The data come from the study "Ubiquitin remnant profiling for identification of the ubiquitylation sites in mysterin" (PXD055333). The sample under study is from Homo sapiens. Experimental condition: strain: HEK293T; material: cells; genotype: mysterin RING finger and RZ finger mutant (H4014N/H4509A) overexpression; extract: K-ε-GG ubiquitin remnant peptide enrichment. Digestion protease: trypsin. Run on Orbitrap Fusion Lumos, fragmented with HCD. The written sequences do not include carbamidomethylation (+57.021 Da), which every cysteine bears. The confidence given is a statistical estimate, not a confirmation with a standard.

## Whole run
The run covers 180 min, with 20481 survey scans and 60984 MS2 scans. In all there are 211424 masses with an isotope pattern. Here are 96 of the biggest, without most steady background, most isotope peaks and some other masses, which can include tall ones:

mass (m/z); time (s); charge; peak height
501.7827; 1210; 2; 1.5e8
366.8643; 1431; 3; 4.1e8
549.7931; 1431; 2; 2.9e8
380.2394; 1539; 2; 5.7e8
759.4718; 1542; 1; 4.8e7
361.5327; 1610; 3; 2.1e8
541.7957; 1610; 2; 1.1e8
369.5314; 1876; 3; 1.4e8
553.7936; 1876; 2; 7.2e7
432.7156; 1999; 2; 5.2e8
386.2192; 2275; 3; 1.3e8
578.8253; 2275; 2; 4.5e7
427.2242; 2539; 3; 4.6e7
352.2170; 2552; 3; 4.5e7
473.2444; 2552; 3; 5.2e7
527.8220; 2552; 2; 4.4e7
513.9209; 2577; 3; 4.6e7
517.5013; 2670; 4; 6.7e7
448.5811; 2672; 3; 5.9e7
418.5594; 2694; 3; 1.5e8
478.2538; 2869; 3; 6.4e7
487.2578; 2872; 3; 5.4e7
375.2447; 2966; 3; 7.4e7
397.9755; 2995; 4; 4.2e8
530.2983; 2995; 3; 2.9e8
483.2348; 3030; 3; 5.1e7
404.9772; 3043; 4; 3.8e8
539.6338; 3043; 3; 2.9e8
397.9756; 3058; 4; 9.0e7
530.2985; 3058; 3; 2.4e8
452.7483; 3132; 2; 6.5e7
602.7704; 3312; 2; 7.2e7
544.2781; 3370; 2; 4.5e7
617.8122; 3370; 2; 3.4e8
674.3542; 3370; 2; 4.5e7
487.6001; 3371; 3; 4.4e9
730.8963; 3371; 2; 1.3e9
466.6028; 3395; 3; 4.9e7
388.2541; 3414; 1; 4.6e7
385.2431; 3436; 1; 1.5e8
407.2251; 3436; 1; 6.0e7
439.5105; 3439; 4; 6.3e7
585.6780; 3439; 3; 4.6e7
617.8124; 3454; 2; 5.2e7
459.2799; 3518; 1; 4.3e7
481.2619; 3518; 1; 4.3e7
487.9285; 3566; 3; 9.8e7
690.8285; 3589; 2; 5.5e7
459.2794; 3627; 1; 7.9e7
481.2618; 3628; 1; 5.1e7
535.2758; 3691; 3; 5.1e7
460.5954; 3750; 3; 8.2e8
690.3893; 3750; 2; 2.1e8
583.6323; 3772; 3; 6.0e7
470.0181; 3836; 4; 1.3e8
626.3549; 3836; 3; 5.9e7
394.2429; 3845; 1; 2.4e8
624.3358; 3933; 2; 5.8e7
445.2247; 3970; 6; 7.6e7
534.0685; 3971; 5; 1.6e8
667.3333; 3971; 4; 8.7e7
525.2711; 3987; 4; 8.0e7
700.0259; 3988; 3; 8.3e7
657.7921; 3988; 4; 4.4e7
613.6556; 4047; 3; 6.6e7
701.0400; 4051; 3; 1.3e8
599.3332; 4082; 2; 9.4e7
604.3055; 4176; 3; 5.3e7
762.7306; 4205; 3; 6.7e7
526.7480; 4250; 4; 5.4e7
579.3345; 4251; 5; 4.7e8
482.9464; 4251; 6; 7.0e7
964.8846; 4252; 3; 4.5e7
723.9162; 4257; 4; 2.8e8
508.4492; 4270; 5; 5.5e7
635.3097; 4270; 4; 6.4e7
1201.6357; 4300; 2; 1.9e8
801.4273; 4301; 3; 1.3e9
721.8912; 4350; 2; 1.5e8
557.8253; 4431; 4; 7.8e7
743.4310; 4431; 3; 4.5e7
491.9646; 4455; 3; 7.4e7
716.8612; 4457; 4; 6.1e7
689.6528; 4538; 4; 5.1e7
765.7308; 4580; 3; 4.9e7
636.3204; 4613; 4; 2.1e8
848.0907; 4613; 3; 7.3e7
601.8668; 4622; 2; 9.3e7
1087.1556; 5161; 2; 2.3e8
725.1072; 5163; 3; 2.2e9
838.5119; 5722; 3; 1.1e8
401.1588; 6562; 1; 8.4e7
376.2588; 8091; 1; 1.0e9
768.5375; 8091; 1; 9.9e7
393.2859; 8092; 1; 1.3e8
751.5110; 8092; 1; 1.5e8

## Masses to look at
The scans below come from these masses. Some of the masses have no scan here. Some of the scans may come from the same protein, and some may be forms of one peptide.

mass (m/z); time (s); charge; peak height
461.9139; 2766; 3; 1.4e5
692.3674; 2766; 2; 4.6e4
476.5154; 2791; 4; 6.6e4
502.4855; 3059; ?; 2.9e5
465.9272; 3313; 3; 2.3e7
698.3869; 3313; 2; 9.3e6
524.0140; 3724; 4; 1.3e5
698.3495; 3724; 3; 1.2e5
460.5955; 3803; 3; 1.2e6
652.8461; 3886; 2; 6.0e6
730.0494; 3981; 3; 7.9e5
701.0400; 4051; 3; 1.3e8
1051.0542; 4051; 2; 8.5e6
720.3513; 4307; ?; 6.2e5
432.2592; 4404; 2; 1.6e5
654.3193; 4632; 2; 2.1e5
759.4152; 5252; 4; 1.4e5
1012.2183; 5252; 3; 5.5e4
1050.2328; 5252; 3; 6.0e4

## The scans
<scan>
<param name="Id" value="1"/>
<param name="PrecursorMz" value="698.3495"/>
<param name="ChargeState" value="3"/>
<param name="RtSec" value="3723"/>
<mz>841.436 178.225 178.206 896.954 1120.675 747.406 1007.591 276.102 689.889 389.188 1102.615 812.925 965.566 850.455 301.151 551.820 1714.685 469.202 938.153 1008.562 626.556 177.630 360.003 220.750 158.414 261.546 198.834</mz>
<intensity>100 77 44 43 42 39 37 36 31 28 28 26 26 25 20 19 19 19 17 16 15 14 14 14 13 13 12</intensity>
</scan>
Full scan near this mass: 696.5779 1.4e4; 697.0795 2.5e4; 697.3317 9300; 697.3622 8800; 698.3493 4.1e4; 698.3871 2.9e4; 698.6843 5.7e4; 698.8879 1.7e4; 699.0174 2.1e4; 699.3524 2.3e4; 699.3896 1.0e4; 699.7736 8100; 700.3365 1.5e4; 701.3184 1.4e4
First choice: [Gln->pyro-Glu]-QTAQGMDYLHAK[GG]NIIHR, highly likely
Explained peaks:
- y_13++, 841.436
- y_14-NH3++, 896.954
- y_11++, 747.406
- y_10++, 689.889
- y_8, 1102.615
- y_12++, 812.925
- y_7, 965.566
- int. TAQ, 301.151
- y_8++, 551.820
- b_5, 469.202

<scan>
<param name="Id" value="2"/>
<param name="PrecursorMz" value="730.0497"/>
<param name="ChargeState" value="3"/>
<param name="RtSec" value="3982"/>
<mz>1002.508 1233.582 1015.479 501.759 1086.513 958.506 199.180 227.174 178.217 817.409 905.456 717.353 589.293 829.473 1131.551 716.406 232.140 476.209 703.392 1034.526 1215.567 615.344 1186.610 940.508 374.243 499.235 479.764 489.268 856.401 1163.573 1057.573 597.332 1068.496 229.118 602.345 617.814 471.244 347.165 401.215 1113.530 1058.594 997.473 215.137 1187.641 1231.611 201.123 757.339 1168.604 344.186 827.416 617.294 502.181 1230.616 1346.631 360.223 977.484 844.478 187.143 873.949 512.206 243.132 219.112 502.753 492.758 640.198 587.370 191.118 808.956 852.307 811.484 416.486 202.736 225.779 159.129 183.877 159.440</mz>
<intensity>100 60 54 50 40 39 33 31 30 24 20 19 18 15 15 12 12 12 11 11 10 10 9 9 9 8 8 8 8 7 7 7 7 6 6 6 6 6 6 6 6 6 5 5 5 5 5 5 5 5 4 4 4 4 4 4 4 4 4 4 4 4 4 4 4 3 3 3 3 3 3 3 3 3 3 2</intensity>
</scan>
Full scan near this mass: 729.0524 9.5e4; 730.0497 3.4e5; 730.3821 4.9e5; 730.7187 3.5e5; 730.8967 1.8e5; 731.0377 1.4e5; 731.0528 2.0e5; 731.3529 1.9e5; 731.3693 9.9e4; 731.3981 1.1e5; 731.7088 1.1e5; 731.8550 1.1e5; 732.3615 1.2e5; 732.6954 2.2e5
First choice: TGK[GG]TITLEVEPSDTIENVK, almost certain
Explained peaks:
- y_9, 1002.508
- y_9++, 501.759
- b_8, 958.506
- y_8, 905.456
- b_7, 829.473
- y_10, 1131.551
- b_6, 716.406
- y_6, 703.392
- b_5, 615.344
- b_10, 1186.610
- b_8-H2O, 940.508
- b_8++, 479.764
- y_4, 489.268
- b_9, 1057.573
- b_5-H2O, 597.332
- int. EV, 229.118
- y_5, 602.345
- b_8-NH3++, 471.244
- b_3, 401.215
- y_10-H2O, 1113.530
- int. TI, 215.137
- y_11 isotope, 1231.611
- int. EV-CO, 201.123
- b_10-H2O, 1168.604
- y_11, 1230.616
- y_3, 360.223
- int. TI-CO, 187.143
- int. LE, 243.132
- y_9-H2O++, 492.758

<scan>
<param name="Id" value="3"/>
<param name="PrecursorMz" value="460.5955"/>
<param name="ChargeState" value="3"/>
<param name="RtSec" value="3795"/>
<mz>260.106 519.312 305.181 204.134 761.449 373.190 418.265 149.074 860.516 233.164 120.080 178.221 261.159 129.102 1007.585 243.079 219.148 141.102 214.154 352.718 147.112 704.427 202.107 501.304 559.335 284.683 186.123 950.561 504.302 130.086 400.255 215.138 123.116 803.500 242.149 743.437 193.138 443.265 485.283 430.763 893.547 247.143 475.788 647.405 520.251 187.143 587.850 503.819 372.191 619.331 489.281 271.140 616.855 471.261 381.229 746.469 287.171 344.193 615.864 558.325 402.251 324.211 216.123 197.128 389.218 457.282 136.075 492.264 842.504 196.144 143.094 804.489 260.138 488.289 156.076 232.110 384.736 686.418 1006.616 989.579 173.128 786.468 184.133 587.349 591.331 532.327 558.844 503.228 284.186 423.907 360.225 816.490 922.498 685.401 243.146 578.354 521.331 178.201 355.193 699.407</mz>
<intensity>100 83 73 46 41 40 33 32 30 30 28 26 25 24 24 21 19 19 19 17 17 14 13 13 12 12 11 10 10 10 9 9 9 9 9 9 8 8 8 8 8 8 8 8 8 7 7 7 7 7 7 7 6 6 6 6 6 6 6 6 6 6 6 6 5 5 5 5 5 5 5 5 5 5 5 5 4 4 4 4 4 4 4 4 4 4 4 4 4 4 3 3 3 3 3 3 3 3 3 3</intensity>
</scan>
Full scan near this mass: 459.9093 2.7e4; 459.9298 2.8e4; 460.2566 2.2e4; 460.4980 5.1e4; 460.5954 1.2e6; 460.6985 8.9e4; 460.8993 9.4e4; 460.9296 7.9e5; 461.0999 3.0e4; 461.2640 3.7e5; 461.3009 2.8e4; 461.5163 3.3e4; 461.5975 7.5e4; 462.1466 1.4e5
First choice: MQIFVK[GG]TLTGK, almost certain
Explained peaks:
- b_2, 260.106
- y_5, 519.312
- y_3, 305.181
- y_2, 204.134
- y_6, 761.449
- b_3, 373.190
- y_4, 418.265
- y_7, 860.516
- int. IF-CO, 233.164
- imm(F), 120.080
- int. IF, 261.159
- y_1-H2O, 129.102
- y_8, 1007.585
- b_2-NH3, 243.079
- int. FV-CO, 219.148
- int. QI-CO, 214.154
- y_1, 147.112
- y_5-H2O, 501.304
- y_2-H2O, 186.123
- y_8++, 504.302
- y_1-NH3, 130.086
- y_4-H2O, 400.255
- int. TL, 215.138
- int. QI, 242.149
- y_6-H2O, 743.437
- y_7++, 430.763
- int. FV, 247.143
- b_4, 520.251
- int. TL-CO, 187.143
- b_5, 619.331
- int. FVK[GG], 489.281
- y_6++, 381.229
- y_3-H2O, 287.171
- int. K[GG]T, 344.193
- y_10-H2O++, 615.864
- int. K[GG]TLT, 558.325
- int. TL-H2O, 197.128
- int. QIF, 389.218
- a_4, 492.264
- y_7-H2O, 842.504
- int. QIFV, 488.289
- a_2, 232.110
- y_8-H2O, 989.579
- a_5, 591.331
- b_4-NH3, 503.228
- int. IFV, 360.225

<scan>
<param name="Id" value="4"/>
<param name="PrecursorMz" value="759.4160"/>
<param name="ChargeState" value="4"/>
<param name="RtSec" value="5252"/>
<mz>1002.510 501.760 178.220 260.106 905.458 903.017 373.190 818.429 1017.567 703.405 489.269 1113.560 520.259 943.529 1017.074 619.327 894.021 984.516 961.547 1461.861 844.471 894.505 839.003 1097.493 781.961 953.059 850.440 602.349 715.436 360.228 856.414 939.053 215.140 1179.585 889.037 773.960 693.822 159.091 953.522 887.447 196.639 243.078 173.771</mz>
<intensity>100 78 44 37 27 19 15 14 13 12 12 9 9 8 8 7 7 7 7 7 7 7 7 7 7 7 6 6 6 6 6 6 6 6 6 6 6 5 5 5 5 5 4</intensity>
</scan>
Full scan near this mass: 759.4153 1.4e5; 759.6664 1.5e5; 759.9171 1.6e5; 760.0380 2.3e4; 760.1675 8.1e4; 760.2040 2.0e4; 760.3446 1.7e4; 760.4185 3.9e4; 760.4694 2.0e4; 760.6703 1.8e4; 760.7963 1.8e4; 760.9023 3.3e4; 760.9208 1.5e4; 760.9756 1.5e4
Against scan 2, this peptide measures about 846.51 Da heavier. The peaks in common include scan 2's y_3, y_4, y_5, y_6, y_8, y_9 and y_9++. Moved by the same mass, divided by the ion's charge: scan 2's b_5 to 1461.861 (b_13 here), b_8++ to 903.017 (b_16++ here).
First choice: MQIFVKTLTGKTITLEVEPSDTIENVK, almost certain
Explained peaks:
- y_9, 1002.510
- y_9++, 501.760
- b_2, 260.106
- y_8, 905.458
- b_16++, 903.017
- b_3, 373.190
- y_7, 818.429
- b_18++ isotope, 1017.567
- y_6, 703.405
- y_4, 489.269
- y_10-H2O, 1113.560
- b_4, 520.259
- b_8-H2O, 943.529
- b_18++, 1017.074
- b_5, 619.327
- b_16-H2O++, 894.021
- y_9-H2O, 984.516
- b_8, 961.547
- b_13, 1461.861
- b_16-NH3++, 894.505
- b_14++, 781.961
- y_5, 602.349
- y_3, 360.228
- int. TL, 215.140
- y_8-H2O, 887.447
- b_2-NH3, 243.078

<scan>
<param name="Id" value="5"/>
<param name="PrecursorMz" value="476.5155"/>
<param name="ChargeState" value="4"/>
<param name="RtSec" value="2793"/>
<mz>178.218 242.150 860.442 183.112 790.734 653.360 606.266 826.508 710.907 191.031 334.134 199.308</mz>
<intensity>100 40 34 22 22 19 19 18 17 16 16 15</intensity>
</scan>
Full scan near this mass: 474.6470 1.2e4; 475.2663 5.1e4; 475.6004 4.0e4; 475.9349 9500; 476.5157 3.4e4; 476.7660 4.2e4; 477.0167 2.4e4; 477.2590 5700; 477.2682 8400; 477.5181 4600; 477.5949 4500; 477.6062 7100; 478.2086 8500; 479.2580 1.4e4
First choice: LQVEQAPHSSPGAK[GG]LVK, about even; or LQVEQAPHSSPGAKLVK[GG], less likely
Explained peaks, taking the likeliest candidate:
- b_2, 242.150
- y_12++, 653.360
- y_7, 826.508

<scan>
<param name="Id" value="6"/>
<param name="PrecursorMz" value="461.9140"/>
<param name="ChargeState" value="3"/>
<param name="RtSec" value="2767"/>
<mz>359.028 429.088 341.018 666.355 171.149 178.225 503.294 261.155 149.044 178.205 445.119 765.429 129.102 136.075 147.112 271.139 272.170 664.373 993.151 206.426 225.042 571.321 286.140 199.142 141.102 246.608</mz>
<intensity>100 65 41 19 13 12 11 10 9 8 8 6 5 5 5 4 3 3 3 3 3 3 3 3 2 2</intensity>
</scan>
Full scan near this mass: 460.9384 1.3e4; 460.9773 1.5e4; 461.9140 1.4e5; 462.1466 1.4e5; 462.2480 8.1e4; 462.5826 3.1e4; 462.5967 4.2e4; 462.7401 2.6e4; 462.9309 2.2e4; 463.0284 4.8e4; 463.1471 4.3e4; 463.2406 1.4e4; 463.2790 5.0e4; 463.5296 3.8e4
First choice: VVEGSFVYK[GG]GGK, almost certain
Explained peaks:
- y_5, 666.355
- a_2, 171.149
- y_4, 503.294
- y_3, 261.155
- y_6, 765.429
- y_1-H2O, 129.102
- imm(Y), 136.075
- y_1, 147.112
- int. VEG, 286.140
- b_2, 199.142

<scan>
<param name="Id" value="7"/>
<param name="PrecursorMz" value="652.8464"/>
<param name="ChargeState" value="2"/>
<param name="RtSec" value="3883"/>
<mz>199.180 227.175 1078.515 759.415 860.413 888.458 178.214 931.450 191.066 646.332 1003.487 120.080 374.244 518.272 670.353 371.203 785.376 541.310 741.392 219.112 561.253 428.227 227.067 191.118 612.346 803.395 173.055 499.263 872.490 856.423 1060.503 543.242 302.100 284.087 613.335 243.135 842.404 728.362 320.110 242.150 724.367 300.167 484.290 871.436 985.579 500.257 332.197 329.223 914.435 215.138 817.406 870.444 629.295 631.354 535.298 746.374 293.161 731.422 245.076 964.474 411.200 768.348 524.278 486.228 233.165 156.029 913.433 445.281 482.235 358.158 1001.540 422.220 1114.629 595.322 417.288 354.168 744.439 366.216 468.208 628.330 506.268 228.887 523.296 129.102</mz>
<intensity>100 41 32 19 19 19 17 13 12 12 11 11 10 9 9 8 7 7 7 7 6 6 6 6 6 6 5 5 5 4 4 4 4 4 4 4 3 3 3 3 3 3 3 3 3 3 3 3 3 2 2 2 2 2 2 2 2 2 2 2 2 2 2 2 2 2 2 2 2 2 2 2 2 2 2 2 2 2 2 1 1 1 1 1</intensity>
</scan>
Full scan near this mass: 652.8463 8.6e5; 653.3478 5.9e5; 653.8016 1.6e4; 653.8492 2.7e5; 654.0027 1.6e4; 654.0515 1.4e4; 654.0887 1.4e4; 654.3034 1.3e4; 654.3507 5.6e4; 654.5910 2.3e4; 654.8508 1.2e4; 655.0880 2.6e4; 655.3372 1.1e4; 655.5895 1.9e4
First choice: LIFAGK[GG]QLEDG, almost certain
Explained peaks:
- a_2, 199.180
- b_2, 227.175
- y_9, 1078.515
- y_7, 860.413
- y_8, 931.450
- y_2, 191.066
- imm(F), 120.080
- b_3, 374.244
- int. FAGK[GG], 518.272
- int. K[GG]Q, 371.203
- y_6-H2O, 785.376
- int. GK[GG]QL, 541.310
- int. FA, 219.112
- y_5, 561.253
- int. GK[GG]Q, 428.227
- int. ED-H2O, 227.067
- int. FA-CO, 191.118
- y_6, 803.395
- y_2-H2O, 173.055
- int. AGK[GG]Q, 499.263
- b_7, 872.490
- y_9-H2O, 1060.503
- y_5-H2O, 543.242
- y_3-H2O, 302.100
- int. K[GG]QLE, 613.335
- int. LE, 243.135
- y_7-H2O, 842.404
- y_3, 320.110
- int. QL, 242.150
- int. GK[GG], 300.167
- b_5-H2O, 484.290
- b_8, 985.579
- int. IFA, 332.197
- int. LE-CO, 215.138
- int. ED, 245.076
- y_8-H2O, 913.433
- b_4, 445.281
- b_9, 1114.629
- a_4, 417.288
- b_6, 744.439

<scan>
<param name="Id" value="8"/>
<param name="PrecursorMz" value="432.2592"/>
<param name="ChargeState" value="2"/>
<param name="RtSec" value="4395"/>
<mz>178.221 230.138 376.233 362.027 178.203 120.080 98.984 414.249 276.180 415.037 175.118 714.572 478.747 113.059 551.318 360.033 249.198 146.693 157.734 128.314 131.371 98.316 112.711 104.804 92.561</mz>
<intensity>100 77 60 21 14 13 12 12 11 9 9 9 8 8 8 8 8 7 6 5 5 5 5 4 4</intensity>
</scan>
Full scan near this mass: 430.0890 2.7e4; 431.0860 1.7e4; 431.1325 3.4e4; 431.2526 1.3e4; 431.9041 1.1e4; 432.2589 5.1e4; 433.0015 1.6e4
First choice: no confident match

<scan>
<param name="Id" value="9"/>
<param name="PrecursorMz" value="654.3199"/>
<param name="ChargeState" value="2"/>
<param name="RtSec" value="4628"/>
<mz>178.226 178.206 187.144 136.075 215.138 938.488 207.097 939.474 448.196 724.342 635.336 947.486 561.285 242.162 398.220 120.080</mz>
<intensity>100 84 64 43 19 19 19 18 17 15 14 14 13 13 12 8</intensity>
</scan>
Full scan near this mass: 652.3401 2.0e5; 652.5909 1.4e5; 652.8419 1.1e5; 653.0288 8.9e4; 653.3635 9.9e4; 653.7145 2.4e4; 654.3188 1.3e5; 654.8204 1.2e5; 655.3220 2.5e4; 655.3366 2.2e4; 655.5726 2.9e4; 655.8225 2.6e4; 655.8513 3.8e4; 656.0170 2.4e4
First choice: TLYFHIYYTS, highly likely
Explained peaks:
- a_2, 187.144
- imm(Y), 136.075
- b_2, 215.138
- b_7, 938.488
- y_2, 207.097
- int. YFH, 448.196
- int. LYFH, 561.285
- int. FHI, 398.220
- imm(F), 120.080

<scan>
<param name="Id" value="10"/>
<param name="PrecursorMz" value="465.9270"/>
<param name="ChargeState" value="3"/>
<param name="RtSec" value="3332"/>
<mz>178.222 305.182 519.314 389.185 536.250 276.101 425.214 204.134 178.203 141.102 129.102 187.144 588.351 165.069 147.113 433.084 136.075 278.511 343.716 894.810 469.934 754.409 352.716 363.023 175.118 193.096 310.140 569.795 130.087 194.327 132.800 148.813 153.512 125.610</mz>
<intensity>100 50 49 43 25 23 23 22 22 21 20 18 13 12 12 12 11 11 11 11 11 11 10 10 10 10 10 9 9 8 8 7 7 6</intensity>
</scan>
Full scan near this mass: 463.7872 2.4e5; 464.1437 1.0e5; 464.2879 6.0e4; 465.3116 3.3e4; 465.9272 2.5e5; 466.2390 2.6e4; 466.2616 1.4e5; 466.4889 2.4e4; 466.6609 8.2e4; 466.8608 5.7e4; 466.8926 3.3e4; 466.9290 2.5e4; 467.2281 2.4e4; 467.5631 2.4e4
Compared with scan 3, the neutral mass is about 15.99 Da heavier. Recurring here: scan 3's y_1, y_2, y_3 and y_5. Shifted by that mass: scan 3's b_2 to 276.101, b_3 to 389.185, b_4 to 536.250.
First choice: M[Oxidation]QIFVK[GG]TLTGK, almost certain
Explained peaks:
- y_3, 305.182
- y_5, 519.314
- b_3, 389.185
- b_4, 536.250
- b_2, 276.101
- y_2, 204.134
- y_1-H2O, 129.102
- y_1, 147.113
- y_1-NH3, 130.087

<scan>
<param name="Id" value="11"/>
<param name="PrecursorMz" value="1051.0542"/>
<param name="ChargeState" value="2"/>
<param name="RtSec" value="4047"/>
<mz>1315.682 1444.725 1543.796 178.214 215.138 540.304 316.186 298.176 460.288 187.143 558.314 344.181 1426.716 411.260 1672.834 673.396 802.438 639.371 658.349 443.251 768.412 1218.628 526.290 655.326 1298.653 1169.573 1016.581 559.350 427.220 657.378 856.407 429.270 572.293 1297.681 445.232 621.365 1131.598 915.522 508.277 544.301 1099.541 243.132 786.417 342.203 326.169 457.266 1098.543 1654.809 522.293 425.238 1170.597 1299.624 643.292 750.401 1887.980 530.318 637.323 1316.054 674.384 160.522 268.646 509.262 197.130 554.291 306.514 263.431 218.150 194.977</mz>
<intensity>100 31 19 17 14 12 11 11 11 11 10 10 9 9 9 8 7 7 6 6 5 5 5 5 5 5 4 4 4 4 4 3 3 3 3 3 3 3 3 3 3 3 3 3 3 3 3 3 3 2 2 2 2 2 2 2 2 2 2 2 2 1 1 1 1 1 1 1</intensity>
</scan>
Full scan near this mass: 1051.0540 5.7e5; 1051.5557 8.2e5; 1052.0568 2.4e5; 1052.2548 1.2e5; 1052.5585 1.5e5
First choice: TITLEVEPSDTIENVK[GG]AK, almost certain
Explained peaks:
- y_11, 1315.682
- y_12, 1444.725
- y_13, 1543.796
- b_2, 215.138
- b_5-H2O, 540.304
- b_3, 316.186
- b_3-H2O, 298.176
- y_3, 460.288
- a_2, 187.143
- b_5, 558.314
- int. TLE, 344.181
- y_12-H2O, 1426.716
- b_4-H2O, 411.260
- y_14, 1672.834
- y_5, 673.396
- y_6, 802.438
- b_6-H2O, 639.371
- y_11++, 658.349
- int. TLEV, 443.251
- b_7-H2O, 768.412
- y_10, 1218.628
- y_11-NH3, 1298.653
- y_8, 1016.581
- y_4, 559.350
- b_6, 657.378
- b_4, 429.270
- y_11-H2O, 1297.681
- y_9, 1131.598
- y_7, 915.522
- int. LE, 243.132
- b_7, 786.417
- int. LEV, 342.203
- int. VEP, 326.169
- int. ITLE, 457.266
- y_14-H2O, 1654.809
- int. PSDTIE, 643.292
- a_5, 530.318
- b_2-H2O, 197.130
- y_2, 218.150

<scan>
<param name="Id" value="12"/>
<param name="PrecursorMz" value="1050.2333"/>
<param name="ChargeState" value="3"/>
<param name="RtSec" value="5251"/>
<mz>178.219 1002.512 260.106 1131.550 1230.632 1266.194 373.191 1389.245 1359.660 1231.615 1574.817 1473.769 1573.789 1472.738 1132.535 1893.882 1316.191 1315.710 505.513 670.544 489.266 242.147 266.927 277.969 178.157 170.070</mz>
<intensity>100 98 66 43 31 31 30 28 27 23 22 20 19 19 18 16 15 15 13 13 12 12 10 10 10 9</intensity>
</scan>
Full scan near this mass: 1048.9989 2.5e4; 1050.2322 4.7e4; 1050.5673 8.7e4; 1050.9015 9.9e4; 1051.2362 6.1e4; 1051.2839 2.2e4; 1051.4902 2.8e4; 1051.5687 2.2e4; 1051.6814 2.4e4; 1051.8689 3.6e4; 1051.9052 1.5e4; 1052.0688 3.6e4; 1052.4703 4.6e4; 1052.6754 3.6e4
First choice: MQIFVKTLTGK[GG]TITLEVEPSDTIENVK, about even; or MQIFVK[GG]TLTGKTITLEVEPSDTIENVK, about even
Explained peaks, taking the likeliest candidate:
- y_9, 1002.512
- b_2, 260.106
- y_10, 1131.550
- y_11, 1230.632
- b_3, 373.191
- y_12, 1359.660
- y_14, 1573.789
- y_13, 1472.738
- y_4, 489.266
- int. QI, 242.147

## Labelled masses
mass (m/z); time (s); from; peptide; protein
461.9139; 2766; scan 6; VVEGSFVYK[GG]GGK; GDI1
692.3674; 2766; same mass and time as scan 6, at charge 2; VVEGSFVYK[GG]GGK; GDI1
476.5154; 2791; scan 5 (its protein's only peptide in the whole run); LQVEQAPHSSPGAK[GG]LVK (uncertain); HDDC3, if the peptide is right (rests on one peptide)
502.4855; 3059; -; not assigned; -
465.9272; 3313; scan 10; M[Oxidation]QIFVK[GG]TLTGK; RPS27A (or a close relative)
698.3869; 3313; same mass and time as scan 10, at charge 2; M[Oxidation]QIFVK[GG]TLTGK; RPS27A (or a close relative)
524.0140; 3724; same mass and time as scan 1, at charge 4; [Gln->pyro-Glu]-QTAQGMDYLHAK[GG]NIIHR; ARAF (or a close relative)
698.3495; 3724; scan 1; [Gln->pyro-Glu]-QTAQGMDYLHAK[GG]NIIHR; ARAF (or a close relative)
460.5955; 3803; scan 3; MQIFVK[GG]TLTGK; RPS27A (or a close relative)
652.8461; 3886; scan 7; LIFAGK[GG]QLEDG; RPS27A (or a close relative)
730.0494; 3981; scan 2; TGK[GG]TITLEVEPSDTIENVK; RPS27A (or a close relative)
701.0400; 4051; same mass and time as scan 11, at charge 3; TITLEVEPSDTIENVK[GG]AK; RPS27A (or a close relative)
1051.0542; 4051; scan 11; TITLEVEPSDTIENVK[GG]AK; RPS27A (or a close relative)
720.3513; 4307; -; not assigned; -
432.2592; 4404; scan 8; not assigned; -
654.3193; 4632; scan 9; TLYFHIYYTS; TMED8
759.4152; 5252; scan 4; MQIFVKTLTGKTITLEVEPSDTIENVK; RPS27A (or a close relative)
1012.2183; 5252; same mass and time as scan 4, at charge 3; MQIFVKTLTGKTITLEVEPSDTIENVK; RPS27A (or a close relative)
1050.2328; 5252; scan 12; MQIFVKTLTGK[GG]TITLEVEPSDTIENVK (site uncertain); RPS27A (or a close relative)

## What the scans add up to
- Scans 2, 3, 4, 7, 10, 11 and 12: 5 peptides of Ubiquitin-ribosomal protein eS31 fusion protein (RPS27A, P62979). These scans cover residues 1-29 and 43-53 of its 156 residues. Each could also come from a close relative.